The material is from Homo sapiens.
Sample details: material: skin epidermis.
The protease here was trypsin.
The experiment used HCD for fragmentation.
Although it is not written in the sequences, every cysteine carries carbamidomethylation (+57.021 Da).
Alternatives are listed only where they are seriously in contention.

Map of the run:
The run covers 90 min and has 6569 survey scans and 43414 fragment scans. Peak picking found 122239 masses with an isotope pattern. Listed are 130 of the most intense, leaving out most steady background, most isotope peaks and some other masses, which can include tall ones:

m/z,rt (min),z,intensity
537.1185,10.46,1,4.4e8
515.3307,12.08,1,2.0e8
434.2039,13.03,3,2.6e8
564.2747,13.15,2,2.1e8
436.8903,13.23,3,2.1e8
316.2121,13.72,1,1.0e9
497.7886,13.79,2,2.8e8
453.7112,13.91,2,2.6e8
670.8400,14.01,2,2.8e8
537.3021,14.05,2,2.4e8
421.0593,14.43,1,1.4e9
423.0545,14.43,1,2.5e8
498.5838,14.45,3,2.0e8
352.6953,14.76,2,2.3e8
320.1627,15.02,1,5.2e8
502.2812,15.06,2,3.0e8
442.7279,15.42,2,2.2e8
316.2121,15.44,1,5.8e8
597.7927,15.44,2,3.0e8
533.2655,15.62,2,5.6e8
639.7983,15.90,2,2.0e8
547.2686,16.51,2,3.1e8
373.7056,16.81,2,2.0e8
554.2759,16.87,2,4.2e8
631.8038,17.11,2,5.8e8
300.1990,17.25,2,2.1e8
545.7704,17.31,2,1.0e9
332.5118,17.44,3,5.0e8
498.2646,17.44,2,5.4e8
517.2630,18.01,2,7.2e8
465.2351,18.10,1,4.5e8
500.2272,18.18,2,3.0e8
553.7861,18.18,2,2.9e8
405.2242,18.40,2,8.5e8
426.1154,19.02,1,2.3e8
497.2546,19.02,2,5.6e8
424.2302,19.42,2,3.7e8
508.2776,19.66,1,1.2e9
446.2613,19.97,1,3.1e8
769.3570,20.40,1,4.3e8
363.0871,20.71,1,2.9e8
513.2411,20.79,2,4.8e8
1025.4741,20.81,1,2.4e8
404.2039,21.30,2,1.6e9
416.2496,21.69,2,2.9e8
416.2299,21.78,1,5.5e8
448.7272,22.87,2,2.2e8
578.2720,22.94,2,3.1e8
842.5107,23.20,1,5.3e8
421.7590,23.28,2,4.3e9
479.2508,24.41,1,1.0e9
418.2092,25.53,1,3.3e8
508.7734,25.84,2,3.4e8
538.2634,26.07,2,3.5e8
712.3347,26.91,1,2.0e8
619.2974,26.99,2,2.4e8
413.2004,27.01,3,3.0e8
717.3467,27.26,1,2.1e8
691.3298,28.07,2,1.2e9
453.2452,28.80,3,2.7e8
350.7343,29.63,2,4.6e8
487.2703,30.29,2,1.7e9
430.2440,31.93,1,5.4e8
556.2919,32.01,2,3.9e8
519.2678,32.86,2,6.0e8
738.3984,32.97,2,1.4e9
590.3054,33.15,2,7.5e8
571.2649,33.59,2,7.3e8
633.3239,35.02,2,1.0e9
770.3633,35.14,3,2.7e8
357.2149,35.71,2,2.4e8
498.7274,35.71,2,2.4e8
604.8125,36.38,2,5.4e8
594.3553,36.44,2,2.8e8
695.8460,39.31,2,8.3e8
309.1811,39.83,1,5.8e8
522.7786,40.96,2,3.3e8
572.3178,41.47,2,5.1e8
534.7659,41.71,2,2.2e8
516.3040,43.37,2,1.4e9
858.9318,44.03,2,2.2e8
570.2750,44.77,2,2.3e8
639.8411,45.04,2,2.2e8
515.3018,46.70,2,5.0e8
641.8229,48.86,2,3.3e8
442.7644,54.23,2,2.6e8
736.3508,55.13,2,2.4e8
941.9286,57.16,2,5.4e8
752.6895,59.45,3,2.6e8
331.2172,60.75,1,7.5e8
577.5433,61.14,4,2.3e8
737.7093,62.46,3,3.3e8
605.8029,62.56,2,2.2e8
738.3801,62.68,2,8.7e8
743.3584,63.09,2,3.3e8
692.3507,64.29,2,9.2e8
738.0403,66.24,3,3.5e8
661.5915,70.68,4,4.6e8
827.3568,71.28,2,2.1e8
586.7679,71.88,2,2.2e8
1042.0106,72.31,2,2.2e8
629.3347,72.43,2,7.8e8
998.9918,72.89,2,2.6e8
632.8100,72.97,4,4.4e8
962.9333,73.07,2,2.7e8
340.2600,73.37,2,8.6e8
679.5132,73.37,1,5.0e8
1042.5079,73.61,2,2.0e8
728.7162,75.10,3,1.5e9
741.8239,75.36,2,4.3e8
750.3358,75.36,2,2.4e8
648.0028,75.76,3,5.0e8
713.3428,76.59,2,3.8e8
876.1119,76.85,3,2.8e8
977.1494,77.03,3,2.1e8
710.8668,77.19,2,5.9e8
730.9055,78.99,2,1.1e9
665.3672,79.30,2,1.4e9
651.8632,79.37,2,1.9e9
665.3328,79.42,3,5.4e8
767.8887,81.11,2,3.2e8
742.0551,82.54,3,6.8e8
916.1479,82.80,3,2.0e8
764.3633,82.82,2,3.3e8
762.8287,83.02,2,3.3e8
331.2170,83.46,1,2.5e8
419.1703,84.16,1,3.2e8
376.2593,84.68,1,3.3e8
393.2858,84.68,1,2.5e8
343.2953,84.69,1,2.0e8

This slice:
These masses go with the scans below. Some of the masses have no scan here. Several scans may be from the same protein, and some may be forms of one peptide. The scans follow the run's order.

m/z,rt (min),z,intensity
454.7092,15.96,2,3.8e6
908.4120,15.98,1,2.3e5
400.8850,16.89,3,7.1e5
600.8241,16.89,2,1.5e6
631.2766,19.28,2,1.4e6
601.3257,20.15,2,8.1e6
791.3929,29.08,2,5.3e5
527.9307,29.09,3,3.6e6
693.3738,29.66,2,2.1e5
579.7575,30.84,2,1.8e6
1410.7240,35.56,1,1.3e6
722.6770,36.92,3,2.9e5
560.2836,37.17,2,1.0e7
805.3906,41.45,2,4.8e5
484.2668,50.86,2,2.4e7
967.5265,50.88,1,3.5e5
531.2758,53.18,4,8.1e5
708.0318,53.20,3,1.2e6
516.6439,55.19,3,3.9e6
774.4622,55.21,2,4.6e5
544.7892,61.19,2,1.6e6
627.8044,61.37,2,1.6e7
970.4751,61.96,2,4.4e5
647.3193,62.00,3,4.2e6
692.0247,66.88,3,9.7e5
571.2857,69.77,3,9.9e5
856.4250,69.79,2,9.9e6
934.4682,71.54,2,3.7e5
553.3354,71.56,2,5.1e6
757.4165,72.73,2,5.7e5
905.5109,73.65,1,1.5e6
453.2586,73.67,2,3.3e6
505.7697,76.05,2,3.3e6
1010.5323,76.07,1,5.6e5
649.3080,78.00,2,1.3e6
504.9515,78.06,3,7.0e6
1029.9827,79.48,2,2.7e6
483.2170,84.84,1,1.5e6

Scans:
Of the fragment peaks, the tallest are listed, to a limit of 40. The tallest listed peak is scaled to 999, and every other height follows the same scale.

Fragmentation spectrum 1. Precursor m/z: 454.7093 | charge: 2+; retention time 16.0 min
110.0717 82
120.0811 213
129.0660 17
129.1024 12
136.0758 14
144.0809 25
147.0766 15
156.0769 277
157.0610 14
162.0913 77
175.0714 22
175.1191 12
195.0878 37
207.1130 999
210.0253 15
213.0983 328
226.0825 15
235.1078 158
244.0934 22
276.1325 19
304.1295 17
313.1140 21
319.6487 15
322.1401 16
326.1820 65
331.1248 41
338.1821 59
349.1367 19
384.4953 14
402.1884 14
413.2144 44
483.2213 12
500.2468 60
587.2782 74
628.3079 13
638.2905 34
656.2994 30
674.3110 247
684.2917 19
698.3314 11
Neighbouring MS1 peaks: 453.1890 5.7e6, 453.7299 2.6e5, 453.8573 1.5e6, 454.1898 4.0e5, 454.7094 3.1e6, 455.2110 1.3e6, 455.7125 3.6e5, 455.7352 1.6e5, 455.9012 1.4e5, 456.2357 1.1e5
What each peak is: y4++ at 207.1130, y2+ at 213.0983, y1+ at 156.0769, y7+ at 674.3110, Imm-F at 120.0811, b2+ at 235.1078, Imm-H at 110.0717, y6+ at 587.2782, y3+ at 326.1820, y5+ at 500.2468, y4+ at 413.2144, y2-H2O+ at 195.0878, y7-H2O+ at 656.2994, internal SS at 175.0714, internal SSSS at 349.1367, b3-H2O+ at 304.1295, b3+ at 322.1401, internal SS-CO at 147.0766, internal SS-H2O at 157.0610, y8-H2O++ at 402.1884
Hits:
- SFSSSSIGH	0.99
Protein: Desmoplakin (DSP, P15924)

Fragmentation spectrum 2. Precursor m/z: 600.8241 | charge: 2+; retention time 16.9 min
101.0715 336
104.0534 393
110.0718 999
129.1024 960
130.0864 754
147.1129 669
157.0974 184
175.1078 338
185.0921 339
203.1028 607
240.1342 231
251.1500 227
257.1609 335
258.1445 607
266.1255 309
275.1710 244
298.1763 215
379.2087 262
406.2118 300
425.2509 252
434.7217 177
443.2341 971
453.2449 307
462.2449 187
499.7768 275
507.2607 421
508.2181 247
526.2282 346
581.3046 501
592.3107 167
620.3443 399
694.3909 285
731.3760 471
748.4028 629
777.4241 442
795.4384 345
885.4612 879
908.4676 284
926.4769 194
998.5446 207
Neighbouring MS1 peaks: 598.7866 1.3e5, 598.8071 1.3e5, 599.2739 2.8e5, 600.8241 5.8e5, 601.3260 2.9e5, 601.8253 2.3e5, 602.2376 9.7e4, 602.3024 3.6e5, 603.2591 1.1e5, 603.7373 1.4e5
What each peak is: Imm-H at 110.0718, y7++ at 443.2341, y1-H2O+ at 129.1024, y7+ at 885.4612, y1-NH3+ at 130.0864, y1+ at 147.1129, y6+ at 748.4028, b2+ at 203.1028, y2-NH3+ at 258.1445, b5+ at 581.3046, y6-NH3+ at 731.3760, b7-H2O+ at 777.4241, y4+ at 507.2607, y5+ at 620.3443, Imm-M at 104.0534, b7+ at 795.4384, b2-H2O+ at 185.0921, a2+ at 175.1078, Imm-Q at 101.0715, y2-H2O+ at 257.1609, internal HQ at 266.1255, b4+ at 453.2449, y3+ at 406.2118, b6+ at 694.3909, b8-H2O+ at 908.4676, y8++ at 499.7768, internal IHQ at 379.2087, a4+ at 425.2509, y2+ at 275.1710, internal IH at 251.1500, b3-H2O+ at 298.1763, y8+ at 998.5446, b8+ at 926.4769, y7-NH3++ at 434.7217, parent-NH3++ at 592.3107
Hits:
- TTIHQLTMQK	0.99
Protein: Desmoplakin (DSP, P15924)

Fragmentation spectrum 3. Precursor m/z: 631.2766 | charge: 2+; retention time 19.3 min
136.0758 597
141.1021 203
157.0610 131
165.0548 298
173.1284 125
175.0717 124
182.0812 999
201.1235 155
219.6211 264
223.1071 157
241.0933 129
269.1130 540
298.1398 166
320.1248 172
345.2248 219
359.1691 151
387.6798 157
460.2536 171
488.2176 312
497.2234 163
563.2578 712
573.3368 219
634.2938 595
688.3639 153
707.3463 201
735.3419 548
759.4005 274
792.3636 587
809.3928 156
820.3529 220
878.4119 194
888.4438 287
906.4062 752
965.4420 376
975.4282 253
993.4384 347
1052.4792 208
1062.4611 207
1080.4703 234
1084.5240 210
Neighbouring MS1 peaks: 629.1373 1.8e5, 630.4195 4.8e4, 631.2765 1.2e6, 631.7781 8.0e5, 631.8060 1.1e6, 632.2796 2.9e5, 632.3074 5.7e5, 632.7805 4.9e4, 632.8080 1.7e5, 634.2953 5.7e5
What each peak is: y1+ at 182.0812, b9+ at 906.4062, b5+ at 563.2578, Imm-Y at 136.0758, b6+ at 634.2938, b8+ at 792.3636, b7+ at 735.3419, y2+ at 269.1130, a10+ at 965.4420, b10+ at 993.4384, b10-H2O++ at 488.2176, b10-H2O+ at 975.4282, b11+ at 1080.4703, a11+ at 1052.4792, b11-H2O+ at 1062.4611, a7+ at 707.3463, a9+ at 878.4119, b10++ at 497.2234, b8-H2O++ at 387.6798, b7-H2O++ at 359.1691, internal SS-H2O at 157.0610, internal SS at 175.0717
Hits:
- RGSFDATGNSSY	0.99
Protein: Desmoplakin (DSP, P15924)

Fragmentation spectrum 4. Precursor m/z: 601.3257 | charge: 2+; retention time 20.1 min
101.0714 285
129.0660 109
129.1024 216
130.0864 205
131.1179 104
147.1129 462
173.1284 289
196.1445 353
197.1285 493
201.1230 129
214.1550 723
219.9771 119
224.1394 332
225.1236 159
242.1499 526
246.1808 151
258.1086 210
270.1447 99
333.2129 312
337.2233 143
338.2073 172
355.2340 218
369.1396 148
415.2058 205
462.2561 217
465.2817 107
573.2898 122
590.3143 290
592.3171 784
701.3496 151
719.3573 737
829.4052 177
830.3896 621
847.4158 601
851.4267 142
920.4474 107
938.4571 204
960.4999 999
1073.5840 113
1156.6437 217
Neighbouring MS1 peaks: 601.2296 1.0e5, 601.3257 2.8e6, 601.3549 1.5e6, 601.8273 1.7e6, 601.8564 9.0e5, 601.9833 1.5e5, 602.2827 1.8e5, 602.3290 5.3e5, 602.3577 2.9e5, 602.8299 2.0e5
What each peak is: y8+ at 960.4999, parent-H2O++ at 592.3171, y6+ at 719.3573, a2+ at 214.1550, y7-NH3+ at 830.3896, y7+ at 847.4158, b2+ at 242.1499, y1+ at 147.1129, b2-H2O+ at 224.1394, y3+ at 333.2129, y5+ at 590.3143, a1+ at 101.0714, b3+ at 355.2340, y4+ at 462.2561, y1-H2O+ at 129.1024, internal QE at 258.1086, y7-H2O++ at 415.2058, y1-NH3+ at 130.0864, b8-H2O+ at 938.4571, y7-H2O+ at 829.4052, b3-NH3+ at 338.2073, b2-NH3+ at 225.1236, y2+ at 246.1808, y6-H2O+ at 701.3496, b3-H2O+ at 337.2233, b7-H2O+ at 851.4267, y5-NH3+ at 573.2898, y9+ at 1073.5840, b4-H2O+ at 465.2817
Hits:
- QLLQEQESVK	0.99
Protein: Desmoplakin (DSP, P15924)

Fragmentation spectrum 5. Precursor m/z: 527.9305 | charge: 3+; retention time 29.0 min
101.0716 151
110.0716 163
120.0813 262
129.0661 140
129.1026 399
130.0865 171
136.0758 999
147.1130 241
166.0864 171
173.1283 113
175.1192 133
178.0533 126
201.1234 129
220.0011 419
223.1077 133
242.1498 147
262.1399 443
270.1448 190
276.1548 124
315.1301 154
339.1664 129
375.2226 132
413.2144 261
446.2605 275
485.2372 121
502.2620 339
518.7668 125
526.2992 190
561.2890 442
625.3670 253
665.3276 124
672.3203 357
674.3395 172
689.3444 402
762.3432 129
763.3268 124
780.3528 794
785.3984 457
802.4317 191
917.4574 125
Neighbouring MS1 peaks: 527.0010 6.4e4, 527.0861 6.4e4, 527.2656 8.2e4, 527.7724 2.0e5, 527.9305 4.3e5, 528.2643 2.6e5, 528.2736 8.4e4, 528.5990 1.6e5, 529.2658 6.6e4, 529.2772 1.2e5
What each peak is: Imm-Y at 136.0758, b7+ at 780.3528, y7-NH3+ at 785.3984, y2+ at 262.1399, y5+ at 561.2890, y6+ at 689.3444, y1-H2O+ at 129.1026, y6-NH3+ at 672.3203, b5+ at 502.2620, y4+ at 446.2605, y1+ at 147.1130, y7+ at 802.4317, b3-NH3+ at 270.1448, y1-NH3+ at 130.0865, internal QDA at 315.1301, Imm-Q at 101.0716, internal IQ at 242.1498, y3+ at 375.2226, b7-H2O+ at 762.3432, y8+ at 917.4574, b7-NH3+ at 763.3268, b6+ at 665.3276, b5-NH3+ at 485.2372
Hits:
- KTGSQYDIQDAIDK	0.99
Protein: Desmoplakin (DSP, P15924)

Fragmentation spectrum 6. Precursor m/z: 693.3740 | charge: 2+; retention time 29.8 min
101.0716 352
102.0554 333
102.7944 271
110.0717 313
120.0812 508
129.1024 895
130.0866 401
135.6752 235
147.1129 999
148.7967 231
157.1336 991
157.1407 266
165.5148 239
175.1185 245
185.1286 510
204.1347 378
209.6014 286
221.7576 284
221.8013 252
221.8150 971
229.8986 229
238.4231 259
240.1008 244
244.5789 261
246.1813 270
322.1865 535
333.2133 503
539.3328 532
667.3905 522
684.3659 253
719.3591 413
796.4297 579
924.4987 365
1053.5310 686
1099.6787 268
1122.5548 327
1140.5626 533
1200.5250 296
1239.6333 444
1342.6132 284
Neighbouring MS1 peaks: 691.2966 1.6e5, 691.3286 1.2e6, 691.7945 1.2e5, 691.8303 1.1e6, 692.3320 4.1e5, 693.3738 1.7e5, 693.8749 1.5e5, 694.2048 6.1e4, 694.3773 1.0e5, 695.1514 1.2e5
Against scan 4, the neutral mass is about 184.10 Da heavier. Shared peaks include scan 4's y1+, y2+, y3+ and y6+. Moved by the same mass: that scan's b3+ to 539.3328 (b4+ here).
What each peak is: y1+ at 147.1129, y1-H2O+ at 129.1024, b8+ at 1053.5310, b6+ at 796.4297, b9+ at 1140.5626, b4+ at 539.3328, b5+ at 667.3905, y3+ at 333.2133, b10+ at 1239.6333, y6+ at 719.3591, y1-NH3+ at 130.0866, b7+ at 924.4987, Imm-Q at 101.0716, Imm-E at 102.0554, b9-H2O+ at 1122.5548, y2+ at 246.1813, parent-H2O++ at 684.3659
Hits:
- [+27.9949]-RQLLQEQESVK	0.60
Protein: Desmoplakin (DSP, P15924), if the peptide is right

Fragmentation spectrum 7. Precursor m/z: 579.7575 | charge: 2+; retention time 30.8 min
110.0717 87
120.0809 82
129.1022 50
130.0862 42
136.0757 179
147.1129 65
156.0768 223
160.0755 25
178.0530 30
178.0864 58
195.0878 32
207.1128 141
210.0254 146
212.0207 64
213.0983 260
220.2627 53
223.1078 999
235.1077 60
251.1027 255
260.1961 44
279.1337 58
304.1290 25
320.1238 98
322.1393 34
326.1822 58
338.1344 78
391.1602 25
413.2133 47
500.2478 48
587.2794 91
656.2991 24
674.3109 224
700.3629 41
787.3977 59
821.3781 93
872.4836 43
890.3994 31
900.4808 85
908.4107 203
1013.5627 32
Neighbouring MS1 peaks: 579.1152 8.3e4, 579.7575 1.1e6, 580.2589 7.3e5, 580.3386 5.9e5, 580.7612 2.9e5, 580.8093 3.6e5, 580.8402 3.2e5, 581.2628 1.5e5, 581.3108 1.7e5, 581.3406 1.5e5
Against scan 1, the neutral mass is about 250.10 Da heavier. Recurring here: that scan's y1+, y2+, y3+, y4+, y5+, y6+ and y7+.
What each peak is: a2+ at 223.1078, y2+ at 213.0983, b2+ at 251.1027, y7+ at 674.3109, y1+ at 156.0768, y9+ at 908.4107, Imm-Y at 136.0757, internal SF-CO at 207.1128, b3-H2O+ at 320.1238, y8+ at 821.3781, y6+ at 587.2794, Imm-H at 110.0717, Imm-F at 120.0809, b3+ at 338.1344, internal SF at 235.1077, y3+ at 326.1822, y5+ at 500.2478, y4+ at 413.2133, internal SFS at 322.1393, y2-H2O+ at 195.0878, y9-H2O+ at 890.3994, internal SFS-H2O at 304.1290, y7-H2O+ at 656.2991
Hits:
- SYSFSSSSIGH	0.99
Protein: Desmoplakin (DSP, P15924)

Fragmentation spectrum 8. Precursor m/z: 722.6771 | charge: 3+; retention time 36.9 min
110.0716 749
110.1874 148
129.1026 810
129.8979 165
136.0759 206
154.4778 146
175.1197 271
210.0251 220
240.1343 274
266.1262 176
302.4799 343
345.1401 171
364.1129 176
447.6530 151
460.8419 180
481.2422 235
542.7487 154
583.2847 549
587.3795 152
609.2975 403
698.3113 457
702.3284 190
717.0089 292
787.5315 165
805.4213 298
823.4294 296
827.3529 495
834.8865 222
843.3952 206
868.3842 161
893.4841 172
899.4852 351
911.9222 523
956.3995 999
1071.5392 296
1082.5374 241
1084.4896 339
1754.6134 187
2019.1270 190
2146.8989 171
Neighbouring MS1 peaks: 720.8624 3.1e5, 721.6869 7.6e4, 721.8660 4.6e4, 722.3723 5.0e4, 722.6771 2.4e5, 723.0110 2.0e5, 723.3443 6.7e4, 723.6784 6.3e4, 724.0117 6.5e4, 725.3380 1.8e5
What each peak is: y8+ at 956.3995, Imm-H at 110.0716, y5+ at 583.2847, y15++ at 911.9222, y7+ at 827.3529, y6+ at 698.3113, b5+ at 609.2975, y9+ at 1084.4896, b7-H2O+ at 805.4213, b7+ at 823.4294, parent-NH3+++ at 717.0089, y1+ at 175.1197, b9+ at 1082.5374, b4+ at 481.2422, y14-NH3++ at 834.8865, y14++ at 843.3952, Imm-Y at 136.0759, internal HQ at 266.1262, y9++ at 542.7487
Hits:
- [+27.9949]-TTIHQLTMQKEEDTSGYR	0.65
- T[+27.9949]TIHQLTMQKEEDTSGYR	0.10
- TT[+27.9949]IHQLTMQKEEDTSGYR	0.10
Same sequence; the site is what is uncertain.
Protein: Desmoplakin (DSP, P15924)

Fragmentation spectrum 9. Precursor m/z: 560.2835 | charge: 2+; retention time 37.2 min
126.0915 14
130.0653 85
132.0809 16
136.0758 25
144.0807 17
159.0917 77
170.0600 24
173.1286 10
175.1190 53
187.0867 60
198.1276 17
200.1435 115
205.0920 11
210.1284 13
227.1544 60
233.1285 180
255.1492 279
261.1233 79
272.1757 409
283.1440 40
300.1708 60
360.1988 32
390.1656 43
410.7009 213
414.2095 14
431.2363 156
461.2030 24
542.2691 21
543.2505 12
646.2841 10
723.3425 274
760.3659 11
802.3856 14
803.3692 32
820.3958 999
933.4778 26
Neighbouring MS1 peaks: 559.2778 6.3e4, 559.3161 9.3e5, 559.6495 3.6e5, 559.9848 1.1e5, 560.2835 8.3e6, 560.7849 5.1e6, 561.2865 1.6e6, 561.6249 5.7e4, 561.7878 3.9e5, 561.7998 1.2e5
What each peak is: y7+ at 820.3958, a2+ at 272.1757, y6+ at 723.3425, y7++ at 410.7009, internal PY-CO at 233.1285, y4+ at 431.2363, internal PY at 261.1233, Imm-W at 159.0917, b2+ at 300.1708, y1+ at 175.1190, internal PYE at 390.1656, y3+ at 360.1988, y7-NH3+ at 803.3692, y8+ at 933.4778, Imm-Y at 136.0758, internal PYEA at 461.2030, y7-H2O+ at 802.3856, y4-NH3+ at 414.2095, y5-NH3+ at 543.2505, b6+ at 760.3659, internal PYEAGQ at 646.2841
Hits:
- WLPYEAGQR	0.99
Protein: Desmoplakin (DSP, P15924)

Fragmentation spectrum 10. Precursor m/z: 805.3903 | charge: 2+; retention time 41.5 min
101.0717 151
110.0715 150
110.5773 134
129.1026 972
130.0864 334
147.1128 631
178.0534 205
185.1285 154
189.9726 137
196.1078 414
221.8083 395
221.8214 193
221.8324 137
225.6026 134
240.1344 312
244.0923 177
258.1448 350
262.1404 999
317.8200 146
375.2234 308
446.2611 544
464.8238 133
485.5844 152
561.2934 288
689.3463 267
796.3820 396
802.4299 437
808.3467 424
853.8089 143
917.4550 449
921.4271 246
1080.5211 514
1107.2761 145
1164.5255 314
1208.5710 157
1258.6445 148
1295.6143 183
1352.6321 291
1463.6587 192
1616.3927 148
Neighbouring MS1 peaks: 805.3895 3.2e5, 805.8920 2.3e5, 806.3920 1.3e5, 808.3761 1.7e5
Against scan 5, the neutral mass is about 28.00 Da heavier. Shared peaks include that scan's y1+, y2+, y3+, y4+, y5+, y6+, y7+ and y8+. Shifted by that mass: that scan's b7+ to 808.3467.
What each peak is: y2+ at 262.1404, a1+ at 129.1026, y1+ at 147.1128, y4+ at 446.2611, y9+ at 1080.5211, y8+ at 917.4550, y7+ at 802.4299, b7+ at 808.3467, parent-H2O++ at 796.3820, b2+ at 258.1448, y1-NH3+ at 130.0864, b10+ at 1164.5255, b2-H2O+ at 240.1344, y3+ at 375.2234, y12+ at 1352.6321, y5+ at 561.2934, y6+ at 689.3463, b8+ at 921.4271, b13+ at 1463.6587, y11+ at 1295.6143, internal QD at 244.0923, y10+ at 1208.5710, internal AI at 185.1285, Imm-Q at 101.0717
Hits:
- [+27.9949]-KTGSQYDIQDAIDK	0.55
- KT[+27.9949]GSQYDIQDAIDK	0.30
Same sequence; the site is what is uncertain.
Protein: Desmoplakin (DSP, P15924)

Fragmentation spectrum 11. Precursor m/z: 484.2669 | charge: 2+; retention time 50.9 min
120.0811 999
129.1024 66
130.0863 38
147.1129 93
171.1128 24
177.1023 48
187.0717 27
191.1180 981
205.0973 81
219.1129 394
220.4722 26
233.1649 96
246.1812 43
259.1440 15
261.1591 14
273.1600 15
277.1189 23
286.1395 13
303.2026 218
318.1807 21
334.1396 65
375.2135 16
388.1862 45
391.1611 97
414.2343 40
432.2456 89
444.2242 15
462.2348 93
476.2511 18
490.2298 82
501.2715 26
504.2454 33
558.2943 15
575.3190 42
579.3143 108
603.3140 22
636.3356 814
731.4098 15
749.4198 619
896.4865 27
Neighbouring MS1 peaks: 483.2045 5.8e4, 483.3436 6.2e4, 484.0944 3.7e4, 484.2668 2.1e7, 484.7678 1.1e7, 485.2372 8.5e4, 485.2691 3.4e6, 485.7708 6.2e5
What each peak is: Imm-F at 120.0811, a2+ at 191.1180, y6+ at 636.3356, y7+ at 749.4198, b2+ at 219.1129, y3+ at 303.2026, y5+ at 579.3143, internal GFEG at 391.1611, internal FI-CO at 233.1649, y1+ at 147.1129, y4+ at 432.2456, internal GF at 205.0973, y1-H2O+ at 129.1024, internal GFE at 334.1396, internal GF-CO at 177.1023, y2+ at 246.1812, y4-H2O+ at 414.2343, y1-NH3+ at 130.0863, internal EG at 187.0717, y8+ at 896.4865, internal IG at 171.1128, internal FE at 277.1189, internal FIG at 318.1807, y7++ at 375.2135, y7-H2O+ at 731.4098, internal FI at 261.1591, internal EGV at 286.1395
Hits:
- AFIGFEGVK	0.99
Protein: Desmoplakin (DSP, P15924)

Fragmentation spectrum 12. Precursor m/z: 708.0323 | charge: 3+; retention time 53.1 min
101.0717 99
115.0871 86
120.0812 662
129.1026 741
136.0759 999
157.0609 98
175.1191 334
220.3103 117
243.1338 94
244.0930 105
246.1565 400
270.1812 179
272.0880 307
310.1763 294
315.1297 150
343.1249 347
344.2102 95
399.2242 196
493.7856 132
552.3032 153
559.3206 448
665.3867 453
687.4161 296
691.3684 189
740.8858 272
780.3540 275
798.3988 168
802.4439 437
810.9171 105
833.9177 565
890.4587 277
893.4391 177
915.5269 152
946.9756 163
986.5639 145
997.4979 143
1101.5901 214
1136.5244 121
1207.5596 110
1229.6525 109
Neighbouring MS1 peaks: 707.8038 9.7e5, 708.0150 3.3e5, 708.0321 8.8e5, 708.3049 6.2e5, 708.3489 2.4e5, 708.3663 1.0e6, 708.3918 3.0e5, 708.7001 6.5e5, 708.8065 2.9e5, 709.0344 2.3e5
Against scan 5, the neutral mass is about 540.31 Da heavier. Recurring here: that scan's b7+. Shifted by that mass: scan 5's y1+ to 687.4161 (y6+ here), y2+ to 802.4439 (y7+ here), y3+ to 915.5269 (y8+ here), y4+ to 986.5639 (y9+ here), y5+ to 1101.5901 (y10+ here).
What each peak is: Imm-Y at 136.0759, y5+ at 559.3206, y7+ at 802.4439, y1+ at 175.1191, y6+ at 687.4161, b7+ at 780.3540, y10+ at 1101.5901, internal GLV at 270.1812, b8+ at 893.4391, y17++ at 946.9756, y8+ at 915.5269, internal QDA at 315.1297, y9+ at 986.5639, y18++ at 997.4979, y9++ at 493.7856, b10+ at 1136.5244, b11+ at 1207.5596, y11+ at 1229.6525, y14++ at 810.9171, internal QD at 244.0930, Imm-Q at 101.0717, y6++ at 344.2102
Hits:
- KTGSQYDIQDAIDKGLVDR	0.99
Protein: Desmoplakin (DSP, P15924)

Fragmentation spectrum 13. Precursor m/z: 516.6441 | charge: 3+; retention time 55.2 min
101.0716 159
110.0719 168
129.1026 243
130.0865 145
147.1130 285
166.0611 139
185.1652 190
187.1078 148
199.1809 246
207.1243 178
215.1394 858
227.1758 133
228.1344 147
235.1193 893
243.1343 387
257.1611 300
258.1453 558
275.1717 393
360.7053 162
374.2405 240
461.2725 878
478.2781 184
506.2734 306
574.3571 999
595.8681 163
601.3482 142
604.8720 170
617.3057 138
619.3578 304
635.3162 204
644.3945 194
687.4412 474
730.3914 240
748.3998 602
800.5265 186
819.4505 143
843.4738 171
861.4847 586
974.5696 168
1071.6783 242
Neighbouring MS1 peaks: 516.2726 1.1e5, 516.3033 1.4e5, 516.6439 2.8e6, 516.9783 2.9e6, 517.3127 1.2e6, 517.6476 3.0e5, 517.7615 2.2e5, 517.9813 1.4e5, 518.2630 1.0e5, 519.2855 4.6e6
What each peak is: y5+ at 574.3571, internal PH at 235.1193, y4+ at 461.2725, a2+ at 215.1394, b7+ at 748.3998, b8+ at 861.4847, y2-NH3+ at 258.1453, y6+ at 687.4412, y2+ at 275.1717, b2+ at 243.1343, internal PHTGL at 506.2734, internal PHTGLL at 619.3578, y2-H2O+ at 257.1611, y1+ at 147.1130, internal LL-CO at 199.1809, y1-H2O+ at 129.1026, y10+ at 1071.6783, y3+ at 374.2405, b7-H2O+ at 730.3914, b6+ at 635.3162, y12-H2O++ at 644.3945, y7+ at 800.5265, internal PH-CO at 207.1243, b8-H2O+ at 843.4738, y11++ at 604.8720, b9+ at 974.5696, Imm-H at 110.0719, y11-H2O++ at 595.8681, Imm-Q at 101.0716, internal SV at 187.1078, internal VQ at 228.1344, y1-NH3+ at 130.0865, b6-H2O+ at 617.3057, internal LL at 227.1758
Hits:
- IEPHTGLLLLSVQK	0.99
Protein: Desmoplakin (DSP, P15924)

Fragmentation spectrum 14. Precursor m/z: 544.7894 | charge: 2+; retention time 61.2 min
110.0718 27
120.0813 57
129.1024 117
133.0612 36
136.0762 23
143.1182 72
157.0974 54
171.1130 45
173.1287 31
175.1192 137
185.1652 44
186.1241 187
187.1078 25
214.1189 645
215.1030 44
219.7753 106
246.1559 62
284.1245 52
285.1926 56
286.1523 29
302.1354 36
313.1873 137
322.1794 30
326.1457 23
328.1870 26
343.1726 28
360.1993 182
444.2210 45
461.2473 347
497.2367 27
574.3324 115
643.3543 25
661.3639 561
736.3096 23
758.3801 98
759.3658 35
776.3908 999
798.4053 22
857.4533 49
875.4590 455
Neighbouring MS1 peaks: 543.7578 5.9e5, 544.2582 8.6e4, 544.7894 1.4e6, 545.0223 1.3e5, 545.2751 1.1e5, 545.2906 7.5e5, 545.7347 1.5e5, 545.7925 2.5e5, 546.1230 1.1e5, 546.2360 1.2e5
What each peak is: y7+ at 776.3908, b2+ at 214.1189, y6+ at 661.3639, y8+ at 875.4590, y4+ at 461.2473, a2+ at 186.1241, y3+ at 360.1993, y1+ at 175.1192, b3+ at 313.1873, y5+ at 574.3324, y7-H2O+ at 758.3801, a3+ at 285.1926, internal VDS-H2O at 284.1245, y8-H2O+ at 857.4533, y4-NH3+ at 444.2210, internal VD at 215.1030, internal VDS at 302.1354, y7-NH3+ at 759.3658, y6-H2O++ at 322.1794, y2-NH3+ at 286.1523, y3-NH3+ at 343.1726, b5-H2O+ at 497.2367, internal IVD at 328.1870, internal VD-CO at 187.1078, y6-H2O+ at 643.3543
Hits:
- [+43.0058]-GIVDSITGQR	0.85
Protein: Desmoplakin (DSP, P15924)

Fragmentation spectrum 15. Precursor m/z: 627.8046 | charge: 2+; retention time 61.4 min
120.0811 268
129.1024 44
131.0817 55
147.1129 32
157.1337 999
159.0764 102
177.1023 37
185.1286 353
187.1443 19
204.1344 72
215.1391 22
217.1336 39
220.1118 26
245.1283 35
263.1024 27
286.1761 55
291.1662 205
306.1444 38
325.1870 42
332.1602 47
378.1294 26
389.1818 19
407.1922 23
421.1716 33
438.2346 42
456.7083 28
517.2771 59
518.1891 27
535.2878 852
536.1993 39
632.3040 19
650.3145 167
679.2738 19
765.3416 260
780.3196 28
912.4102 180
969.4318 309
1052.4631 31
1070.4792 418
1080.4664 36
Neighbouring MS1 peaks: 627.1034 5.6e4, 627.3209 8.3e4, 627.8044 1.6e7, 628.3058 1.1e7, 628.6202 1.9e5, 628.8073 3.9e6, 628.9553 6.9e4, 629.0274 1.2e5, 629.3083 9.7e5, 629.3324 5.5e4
What each peak is: a2+ at 157.1337, y5+ at 535.2878, y10+ at 1070.4792, b2+ at 185.1286, y9+ at 969.4318, Imm-F at 120.0811, y7+ at 765.3416, y3+ at 291.1662, y8+ at 912.4102, y6+ at 650.3145, internal TG at 159.0764, y2+ at 204.1344, y5-H2O+ at 517.2771, b3+ at 286.1761, internal TG-CO at 131.0817, internal PFS at 332.1602, y1-H2O+ at 129.1024, b4-H2O+ at 325.1870, y4+ at 438.2346, internal PF-CO at 217.1336, internal TGF at 306.1444, internal PF at 245.1283, internal TGFD at 421.1716, y1+ at 147.1129, y10-H2O+ at 1052.4631, y8++ at 456.7083, internal FD at 263.1024, internal FDD at 378.1294, internal IT at 215.1391, internal IT-CO at 187.1443, internal PFSG at 389.1818, y6-H2O+ at 632.3040
Hits:
- AITGFDDPFSGK	0.99
Protein: Desmoplakin (DSP, P15924)

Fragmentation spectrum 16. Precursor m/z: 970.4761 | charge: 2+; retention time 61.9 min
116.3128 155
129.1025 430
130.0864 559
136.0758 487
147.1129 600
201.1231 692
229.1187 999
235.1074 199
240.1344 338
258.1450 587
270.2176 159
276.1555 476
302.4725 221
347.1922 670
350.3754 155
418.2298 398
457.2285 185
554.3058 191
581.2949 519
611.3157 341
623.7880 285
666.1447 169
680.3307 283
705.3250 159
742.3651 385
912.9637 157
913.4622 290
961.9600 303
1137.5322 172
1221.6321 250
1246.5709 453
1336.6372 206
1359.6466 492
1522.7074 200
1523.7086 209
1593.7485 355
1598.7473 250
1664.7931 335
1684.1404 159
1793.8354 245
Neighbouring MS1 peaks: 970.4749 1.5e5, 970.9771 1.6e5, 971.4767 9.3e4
What each peak is: b2+ at 229.1187, a2+ at 201.1231, y3+ at 347.1922, y1+ at 147.1129, y2-H2O+ at 258.1450, y1-NH3+ at 130.0864, y5+ at 581.2949, b11+ at 1359.6466, Imm-Y at 136.0758, y2+ at 276.1555, b10+ at 1246.5709, y1-H2O+ at 129.1025, y4+ at 418.2298, y12++ at 742.3651, b13+ at 1593.7485, y10++ at 611.3157, b14+ at 1664.7931, parent-NH3++ at 961.9600, y15++ isotope at 913.4622, b10++ at 623.7880, b11++ at 680.3307, y13+ at 1598.7473, y10+ at 1221.6321, b15+ at 1793.8354, b12+ isotope at 1523.7086, y11+ at 1336.6372, b12+ at 1522.7074, internal YA at 235.1074, b4+ at 457.2285, y15++ at 912.9637
Hits:
- DLIDFDDRQQIYAAEK	0.99
Protein: Desmoplakin (DSP, P15924)

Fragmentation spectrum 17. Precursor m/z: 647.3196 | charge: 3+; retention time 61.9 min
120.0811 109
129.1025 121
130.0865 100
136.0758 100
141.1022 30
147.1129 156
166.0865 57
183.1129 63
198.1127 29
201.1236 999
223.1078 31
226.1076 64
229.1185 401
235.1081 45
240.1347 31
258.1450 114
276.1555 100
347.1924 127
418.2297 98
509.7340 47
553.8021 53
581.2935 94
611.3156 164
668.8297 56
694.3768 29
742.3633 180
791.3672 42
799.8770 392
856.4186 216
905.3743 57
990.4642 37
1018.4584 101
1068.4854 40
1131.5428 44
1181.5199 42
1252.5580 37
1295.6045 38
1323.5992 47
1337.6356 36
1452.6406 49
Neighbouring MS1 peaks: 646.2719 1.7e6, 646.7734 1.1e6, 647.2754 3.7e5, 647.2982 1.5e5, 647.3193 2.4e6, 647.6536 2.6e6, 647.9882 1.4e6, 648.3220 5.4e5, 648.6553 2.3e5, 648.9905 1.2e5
The same neutral mass as scan 16, at another charge and at about the same time. The peaks in common include scan 16's b2+, y1+, y2+, y3+, y4+, y5+, y10++ and y12++.
What each peak is: a2+ at 201.1236, b2+ at 229.1185, y13++ at 799.8770, y14++ at 856.4186, y12++ at 742.3633, y10++ at 611.3156, y1+ at 147.1129, y3+ at 347.1924, y1-H2O+ at 129.1025, y2-H2O+ at 258.1450, Imm-F at 120.0811, Imm-Y at 136.0758, y2+ at 276.1555, y1-NH3+ at 130.0865, y4+ at 418.2297, y5+ at 581.2935, y11++ at 668.8297, y9++ at 553.8021, internal YA at 235.1081, y13-NH3++ at 791.3672, y6+ at 694.3768
Hits:
- DLIDFDDRQQIYAAEK	0.99
Protein: Desmoplakin (DSP, P15924)

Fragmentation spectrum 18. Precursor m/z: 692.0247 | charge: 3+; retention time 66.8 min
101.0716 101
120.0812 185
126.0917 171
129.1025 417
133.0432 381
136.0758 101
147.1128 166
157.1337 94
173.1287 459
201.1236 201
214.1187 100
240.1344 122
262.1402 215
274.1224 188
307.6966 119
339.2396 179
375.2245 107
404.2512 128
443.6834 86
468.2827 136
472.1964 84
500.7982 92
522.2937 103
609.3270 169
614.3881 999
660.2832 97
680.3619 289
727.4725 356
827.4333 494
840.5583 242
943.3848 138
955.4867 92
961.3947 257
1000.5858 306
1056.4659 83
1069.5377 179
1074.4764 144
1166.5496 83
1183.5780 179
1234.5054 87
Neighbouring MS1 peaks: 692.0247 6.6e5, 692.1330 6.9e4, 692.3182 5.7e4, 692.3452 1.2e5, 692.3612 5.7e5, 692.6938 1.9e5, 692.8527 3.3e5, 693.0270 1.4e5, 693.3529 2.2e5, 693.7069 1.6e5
What each peak is: none made
Hits: not identified

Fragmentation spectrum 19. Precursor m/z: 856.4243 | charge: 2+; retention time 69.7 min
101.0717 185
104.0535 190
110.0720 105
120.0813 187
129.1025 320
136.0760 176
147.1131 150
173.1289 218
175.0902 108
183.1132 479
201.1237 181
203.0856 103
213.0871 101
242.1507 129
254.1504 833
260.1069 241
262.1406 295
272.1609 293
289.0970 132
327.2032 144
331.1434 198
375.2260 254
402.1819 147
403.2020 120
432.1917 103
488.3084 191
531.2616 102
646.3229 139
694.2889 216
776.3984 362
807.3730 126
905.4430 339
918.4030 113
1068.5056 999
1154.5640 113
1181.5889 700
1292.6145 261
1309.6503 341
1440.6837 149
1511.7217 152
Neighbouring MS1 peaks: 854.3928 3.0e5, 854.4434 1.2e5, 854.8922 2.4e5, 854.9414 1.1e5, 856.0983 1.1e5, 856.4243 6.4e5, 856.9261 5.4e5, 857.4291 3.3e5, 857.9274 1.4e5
What each peak is: y8+ at 1068.5056, b3-H2O+ at 254.1504, y9+ at 1181.5889, b2-H2O+ at 183.1132, y6+ at 776.3984, y10+ at 1309.6503, y7+ at 905.4430, y1-H2O+ at 129.1025, y2+ at 262.1406, b3+ at 272.1609, y10-NH3+ at 1292.6145, y3+ at 375.2260, internal MQ at 260.1069, a2+ at 173.1289, internal AMQ at 331.1434, y4+ at 488.3084, Imm-M at 104.0535, Imm-Q at 101.0717, b2+ at 201.1237, Imm-Y at 136.0760, y12+ at 1511.7217, y1+ at 147.1131, y11+ at 1440.6837, internal CQL at 402.1819, y10-H2O++ at 646.3229, internal CQ at 289.0970, internal QL at 242.1507, b4+ at 403.2020, internal AM-CO at 175.0902, internal AM at 203.0856, internal TAMQ at 432.1917, b5+ at 531.2616
Hits:
- VTAMQLYECQLIDK	0.99
Protein: Desmoplakin (DSP, P15924)

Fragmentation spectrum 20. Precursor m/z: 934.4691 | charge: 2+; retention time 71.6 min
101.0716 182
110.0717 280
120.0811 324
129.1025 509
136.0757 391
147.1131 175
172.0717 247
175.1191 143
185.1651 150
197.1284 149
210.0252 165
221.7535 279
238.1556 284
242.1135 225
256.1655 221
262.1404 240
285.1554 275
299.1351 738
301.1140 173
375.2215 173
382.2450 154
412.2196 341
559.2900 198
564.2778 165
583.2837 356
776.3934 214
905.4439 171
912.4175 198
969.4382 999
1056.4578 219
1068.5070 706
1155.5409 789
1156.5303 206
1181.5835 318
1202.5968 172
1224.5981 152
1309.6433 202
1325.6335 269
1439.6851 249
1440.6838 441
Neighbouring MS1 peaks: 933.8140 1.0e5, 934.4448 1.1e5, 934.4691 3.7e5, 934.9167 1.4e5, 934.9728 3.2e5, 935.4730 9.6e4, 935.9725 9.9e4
What each peak is: y8+ at 1068.5070, a1+ at 129.1025, y11+ at 1440.6838, Imm-Y at 136.0757, y9+ at 1181.5835, b2-H2O+ at 238.1556, y2+ at 262.1404, b2+ at 256.1655, y6+ at 776.3934, y10+ at 1309.6433, b5+ at 559.2900, Imm-Q at 101.0716, y1+ at 147.1131, y3+ at 375.2215, y7+ at 905.4439
Hits:
- [+27.9949]-KVTAMQLYECQLIDK	0.45
- K[+27.9949]VTAMQLYECQLIDK	0.20
Same sequence; the site is what is uncertain.
Protein: Desmoplakin (DSP, P15924), if the peptide is right

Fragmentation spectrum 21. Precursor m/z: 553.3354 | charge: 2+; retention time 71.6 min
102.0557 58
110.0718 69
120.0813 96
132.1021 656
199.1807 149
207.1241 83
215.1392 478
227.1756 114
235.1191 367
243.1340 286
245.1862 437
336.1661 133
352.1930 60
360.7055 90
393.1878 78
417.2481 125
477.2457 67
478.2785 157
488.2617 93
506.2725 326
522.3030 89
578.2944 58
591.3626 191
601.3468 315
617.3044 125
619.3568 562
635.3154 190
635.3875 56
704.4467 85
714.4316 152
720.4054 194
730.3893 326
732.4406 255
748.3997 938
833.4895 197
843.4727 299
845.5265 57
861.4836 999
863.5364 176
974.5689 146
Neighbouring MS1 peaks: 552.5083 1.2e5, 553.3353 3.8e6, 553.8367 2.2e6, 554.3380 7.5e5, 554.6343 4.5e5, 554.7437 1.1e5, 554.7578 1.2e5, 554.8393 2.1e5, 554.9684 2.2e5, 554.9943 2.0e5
Compared with scan 13, this peptide measures about 442.25 Da lighter. The peaks in common include that scan's b2+, b6+, b7+, b8+ and b9+. Moved by the same mass: that scan's y5+ to 132.1021 (y1+ here), y6+ to 245.1862 (y2+ here).
What each peak is: b8+ at 861.4836, b7+ at 748.3997, y1+ at 132.1021, internal PHTGLL at 619.3568, a2+ at 215.1392, y2+ at 245.1862, internal PH at 235.1191, b7-H2O+ at 730.3893, internal PHTGL at 506.2725, b8-H2O+ at 843.4727, b2+ at 243.1340, a8+ at 833.4895, a7+ at 720.4054, b6+ at 635.3154, y8+ at 863.5364, b9+ at 974.5689, internal PHT at 336.1661, b6-H2O+ at 617.3044, y2-H2O+ at 227.1756, internal PH-CO at 207.1241, internal PHTG at 393.1878, Imm-H at 110.0718, b4+ at 477.2457, b5+ at 578.2944, Imm-E at 102.0557, y8-H2O+ at 845.5265
Hits:
- IEPHTGLLLL	0.99
Protein: Desmoplakin (DSP, P15924)

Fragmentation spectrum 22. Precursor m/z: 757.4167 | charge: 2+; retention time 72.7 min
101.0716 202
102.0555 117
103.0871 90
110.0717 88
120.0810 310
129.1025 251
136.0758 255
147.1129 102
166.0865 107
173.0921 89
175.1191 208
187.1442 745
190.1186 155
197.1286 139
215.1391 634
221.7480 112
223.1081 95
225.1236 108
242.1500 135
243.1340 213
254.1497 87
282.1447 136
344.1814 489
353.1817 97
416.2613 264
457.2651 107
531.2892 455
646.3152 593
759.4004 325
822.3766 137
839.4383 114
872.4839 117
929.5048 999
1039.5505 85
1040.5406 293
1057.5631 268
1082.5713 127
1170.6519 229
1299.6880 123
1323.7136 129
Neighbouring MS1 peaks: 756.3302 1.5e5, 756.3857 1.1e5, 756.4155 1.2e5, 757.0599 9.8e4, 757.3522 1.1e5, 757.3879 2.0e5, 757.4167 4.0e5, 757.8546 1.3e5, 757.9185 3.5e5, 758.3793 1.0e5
What each peak is: y8+ at 929.5048, a2+ at 187.1442, b2+ at 215.1391, y5+ at 646.3152, b3+ at 344.1814, y4+ at 531.2892, y6+ at 759.4004, y9-NH3+ at 1040.5406, y9+ at 1057.5631, y3+ at 416.2613, y10+ at 1170.6519, internal LE at 243.1340, y1+ at 175.1191, Imm-Q at 101.0716, b2-H2O+ at 197.1286, internal LQ at 242.1500, y11+ at 1299.6880, Imm-E at 102.0555, y7+ at 872.4839, internal LE-H2O at 225.1236, b4+ at 457.2651, y9-H2O+ at 1039.5505
Hits:
- TLELQGLIN[+0.9840]DLQR	0.99
Protein: Desmoplakin (DSP, P15924)

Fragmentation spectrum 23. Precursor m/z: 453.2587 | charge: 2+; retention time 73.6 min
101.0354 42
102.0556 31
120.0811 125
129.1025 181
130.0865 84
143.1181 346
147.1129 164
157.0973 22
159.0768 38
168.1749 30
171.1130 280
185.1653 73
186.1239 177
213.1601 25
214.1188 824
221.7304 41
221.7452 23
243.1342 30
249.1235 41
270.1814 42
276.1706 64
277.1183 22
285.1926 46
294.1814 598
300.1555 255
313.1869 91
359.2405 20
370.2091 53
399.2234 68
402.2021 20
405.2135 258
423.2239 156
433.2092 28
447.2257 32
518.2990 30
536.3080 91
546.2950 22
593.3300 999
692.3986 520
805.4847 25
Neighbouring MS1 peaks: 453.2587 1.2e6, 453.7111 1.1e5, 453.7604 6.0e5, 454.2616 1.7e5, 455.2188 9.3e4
What each peak is: y5+ at 593.3300, b2+ at 214.1188, y2+ at 294.1814, y6+ at 692.3986, internal GI-CO at 143.1181, internal GI at 171.1130, y3-H2O+ at 405.2135, internal GIE at 300.1555, y1-H2O+ at 129.1025, a2+ at 186.1239, y1+ at 147.1129, y3+ at 423.2239, Imm-F at 120.0811, y4+ at 536.3080, b3+ at 313.1869, y1-NH3+ at 130.0865, internal LV-CO at 185.1653, internal VGIE at 399.2234, y2-H2O+ at 276.1706, b4+ at 370.2091, a3+ at 285.1926, internal LVG at 270.1814, b1+ at 101.0354, internal EF-CO at 249.1235, internal GIEF at 447.2257, Imm-E at 102.0556, y4-H2O+ at 518.2990, internal IE at 243.1342, y7+ at 805.4847, internal LV at 213.1601, internal VG at 157.0973, internal EF at 277.1183
Hits:
- [+43.0058]-GLVGIEFK	0.90
Protein: Desmoplakin (DSP, P15924)

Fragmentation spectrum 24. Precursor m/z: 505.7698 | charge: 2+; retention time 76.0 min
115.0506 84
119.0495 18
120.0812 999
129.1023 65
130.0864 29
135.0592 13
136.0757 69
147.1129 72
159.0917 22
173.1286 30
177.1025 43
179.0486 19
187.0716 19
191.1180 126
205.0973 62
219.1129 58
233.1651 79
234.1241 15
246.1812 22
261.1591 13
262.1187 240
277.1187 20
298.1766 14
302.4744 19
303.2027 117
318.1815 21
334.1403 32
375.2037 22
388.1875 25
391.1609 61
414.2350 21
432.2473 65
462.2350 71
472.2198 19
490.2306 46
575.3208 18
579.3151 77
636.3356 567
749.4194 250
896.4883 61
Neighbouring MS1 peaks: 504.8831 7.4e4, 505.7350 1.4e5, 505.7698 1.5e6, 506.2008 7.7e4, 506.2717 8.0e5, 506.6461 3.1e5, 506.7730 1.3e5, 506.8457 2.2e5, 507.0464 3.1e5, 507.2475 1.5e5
Compared with scan 11, the neutral mass is about 43.01 Da heavier. The peaks in common include that scan's y1+, y2+, y3+, y4+, y5+, y6+, y7+ and y8+. Moved by the same mass: scan 11's b2+ to 262.1187.
What each peak is: Imm-F at 120.0812, y6+ at 636.3356, y7+ at 749.4194, b2+ at 262.1187, y3+ at 303.2027, b1+ at 115.0506, internal FI-CO at 233.1651, y5+ at 579.3151, y1+ at 147.1129, y4+ at 432.2473, y1-H2O+ at 129.1023, internal GF at 205.0973, internal GFEG at 391.1609, y8+ at 896.4883, internal GF-CO at 177.1025, internal GFE at 334.1403, y1-NH3+ at 130.0864, b3+ at 375.2037, y2+ at 246.1812, y4-H2O+ at 414.2350, internal FIG at 318.1815, internal FE at 277.1187, internal EG at 187.0716, a2+ at 234.1241, internal FI at 261.1591
Hits:
- [+43.0058]-AFIGFEGVK	0.85
Protein: Desmoplakin (DSP, P15924)

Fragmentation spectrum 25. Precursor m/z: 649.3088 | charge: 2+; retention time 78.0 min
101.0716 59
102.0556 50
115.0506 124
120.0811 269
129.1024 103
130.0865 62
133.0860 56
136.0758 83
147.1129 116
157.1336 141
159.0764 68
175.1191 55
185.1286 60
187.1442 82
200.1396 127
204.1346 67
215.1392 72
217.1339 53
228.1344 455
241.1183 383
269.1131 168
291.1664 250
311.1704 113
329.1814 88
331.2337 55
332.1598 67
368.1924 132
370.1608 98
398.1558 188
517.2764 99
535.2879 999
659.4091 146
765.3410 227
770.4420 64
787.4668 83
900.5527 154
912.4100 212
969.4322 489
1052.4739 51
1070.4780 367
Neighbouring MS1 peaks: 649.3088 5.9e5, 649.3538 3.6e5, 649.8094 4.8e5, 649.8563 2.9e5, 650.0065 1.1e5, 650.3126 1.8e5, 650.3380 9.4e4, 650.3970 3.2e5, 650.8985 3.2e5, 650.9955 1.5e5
Relative to scan 15, this peptide measures about 43.01 Da heavier. The peaks in common include that scan's y1+, y2+, y3+, y5+, y7+, y8+, y9+ and y10+. Moved by the same mass: scan 15's b2+ to 228.1344, b3+ to 329.1814.
What each peak is: y5+ at 535.2879, y9+ at 969.4322, b2+ at 228.1344, y10+ at 1070.4780, Imm-F at 120.0811, y3+ at 291.1664, y7+ at 765.3410, y8+ at 912.4100, b4-H2O+ at 368.1924, a2+ at 200.1396, b1+ at 115.0506, y1+ at 147.1129, b3-H2O+ at 311.1704, y1-H2O+ at 129.1024, y5-H2O+ at 517.2764, b3+ at 329.1814, internal IT-CO at 187.1442, internal IT at 215.1392, internal TG at 159.0764, internal PFS at 332.1598, y2+ at 204.1346, y1-NH3+ at 130.0865, y10-H2O+ at 1052.4739
Hits:
- [+43.0058]-AITGFDDPFSGK	0.80
Protein: Desmoplakin (DSP, P15924), if the peptide is right

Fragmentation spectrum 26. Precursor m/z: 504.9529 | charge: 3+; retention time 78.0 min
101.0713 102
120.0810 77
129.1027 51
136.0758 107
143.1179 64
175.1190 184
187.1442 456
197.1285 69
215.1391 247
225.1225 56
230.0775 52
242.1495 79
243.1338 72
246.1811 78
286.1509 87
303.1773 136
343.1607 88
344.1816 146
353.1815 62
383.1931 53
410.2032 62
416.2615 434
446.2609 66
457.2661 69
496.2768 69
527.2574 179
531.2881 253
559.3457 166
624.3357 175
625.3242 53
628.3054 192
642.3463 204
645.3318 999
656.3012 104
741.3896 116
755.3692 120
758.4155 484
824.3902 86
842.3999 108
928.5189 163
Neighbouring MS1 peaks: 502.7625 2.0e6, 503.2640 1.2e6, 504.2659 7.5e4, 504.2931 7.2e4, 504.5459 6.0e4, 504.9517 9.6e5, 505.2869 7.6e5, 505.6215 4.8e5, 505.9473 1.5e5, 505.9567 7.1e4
Against scan 22, the neutral mass is about 0.98 Da lighter. Shared peaks include that scan's b2+, b3+, b4+, y1+, y3+ and y4+. Moved by the same mass: that scan's y5+ to 645.3318, y6+ to 758.4155, y8+ to 928.5189.
What each peak is: y5+ at 645.3318, y6+ at 758.4155, a2+ at 187.1442, y3+ at 416.2615, y4+ at 531.2881, b2+ at 215.1391, b6+ at 642.3463, y5-NH3+ at 628.3054, y1+ at 175.1190, b6-H2O+ at 624.3357, y8+ at 928.5189, b3+ at 344.1816, y2+ at 303.1773, y6-NH3+ at 741.3896, Imm-Q at 101.0713, internal IND at 343.1607, y2-NH3+ at 286.1509, internal LQ at 242.1495, internal LE at 243.1338, b4+ at 457.2661, b2-H2O+ at 197.1285, internal LE-H2O at 225.1225, b6-NH3+ at 625.3242, internal ND at 230.0775
Hits:
- TLELQGLINDLQR	0.99
Protein: Desmoplakin (DSP, P15924)

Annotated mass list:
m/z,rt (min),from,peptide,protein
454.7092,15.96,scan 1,SFSSSSIGH,DSP
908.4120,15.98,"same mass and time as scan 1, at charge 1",SFSSSSIGH,DSP
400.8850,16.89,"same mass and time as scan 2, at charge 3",TTIHQLTMQK,DSP
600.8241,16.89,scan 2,TTIHQLTMQK,DSP
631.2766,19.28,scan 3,RGSFDATGNSSY,DSP
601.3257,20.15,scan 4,QLLQEQESVK,DSP
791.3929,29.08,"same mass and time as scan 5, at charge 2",KTGSQYDIQDAIDK,DSP
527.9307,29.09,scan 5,KTGSQYDIQDAIDK,DSP
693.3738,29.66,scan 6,[+27.9949]-RQLLQEQESVK (uncertain),"DSP, if the peptide is right"
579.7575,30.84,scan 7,SYSFSSSSIGH,DSP
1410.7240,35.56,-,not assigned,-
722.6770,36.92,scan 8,[+27.9949]-TTIHQLTMQKEEDTSGYR (site uncertain),DSP
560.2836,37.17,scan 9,WLPYEAGQR,DSP
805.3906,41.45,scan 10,[+27.9949]-KTGSQYDIQDAIDK (site uncertain),DSP
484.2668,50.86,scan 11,AFIGFEGVK,DSP
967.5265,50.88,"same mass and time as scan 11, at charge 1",AFIGFEGVK,DSP
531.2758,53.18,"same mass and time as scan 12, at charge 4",KTGSQYDIQDAIDKGLVDR,DSP
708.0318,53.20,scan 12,KTGSQYDIQDAIDKGLVDR,DSP
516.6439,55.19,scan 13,IEPHTGLLLLSVQK,DSP
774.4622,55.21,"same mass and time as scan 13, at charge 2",IEPHTGLLLLSVQK,DSP
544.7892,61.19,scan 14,[+43.0058]-GIVDSITGQR,DSP
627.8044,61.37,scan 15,AITGFDDPFSGK,DSP
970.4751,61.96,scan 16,DLIDFDDRQQIYAAEK,DSP
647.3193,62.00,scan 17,DLIDFDDRQQIYAAEK,DSP
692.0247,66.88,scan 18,not assigned,-
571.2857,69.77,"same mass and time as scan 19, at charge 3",VTAMQLYECQLIDK,DSP
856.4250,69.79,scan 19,VTAMQLYECQLIDK,DSP
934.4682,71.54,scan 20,[+27.9949]-KVTAMQLYECQLIDK (only a guess),"DSP, if the peptide is right"
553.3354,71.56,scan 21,IEPHTGLLLL,DSP
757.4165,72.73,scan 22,TLELQGLIN[+0.9840]DLQR,DSP
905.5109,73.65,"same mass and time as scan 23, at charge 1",[+43.0058]-GLVGIEFK,DSP
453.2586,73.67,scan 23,[+43.0058]-GLVGIEFK,DSP
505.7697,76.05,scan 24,[+43.0058]-AFIGFEGVK,DSP
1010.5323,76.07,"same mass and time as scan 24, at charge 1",[+43.0058]-AFIGFEGVK,DSP
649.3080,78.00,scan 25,[+43.0058]-AITGFDDPFSGK (uncertain),"DSP, if the peptide is right"
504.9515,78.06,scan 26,TLELQGLINDLQR,DSP
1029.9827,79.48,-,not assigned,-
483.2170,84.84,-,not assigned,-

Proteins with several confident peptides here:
- Scans 1, 2, 3, 4, 5, 7, 8, 9, 10, 11, 12, 13, 14, 15, 16, 17, 19, 21, 22, 23, 24 and 26: 18 peptides of Desmoplakin (DSP, P15924). These scans cover residues 1375-1392, 1667-1676, 1763-1775, 1975-1988, 2076-2103, 2192-2205, 2319-2326, 2523-2541, 2640-2649, 2694-2702, 2717-2725, 2847-2858 and 2861-2871 of its 2871 residues. Scans 6, 20 and 25 may belong here too.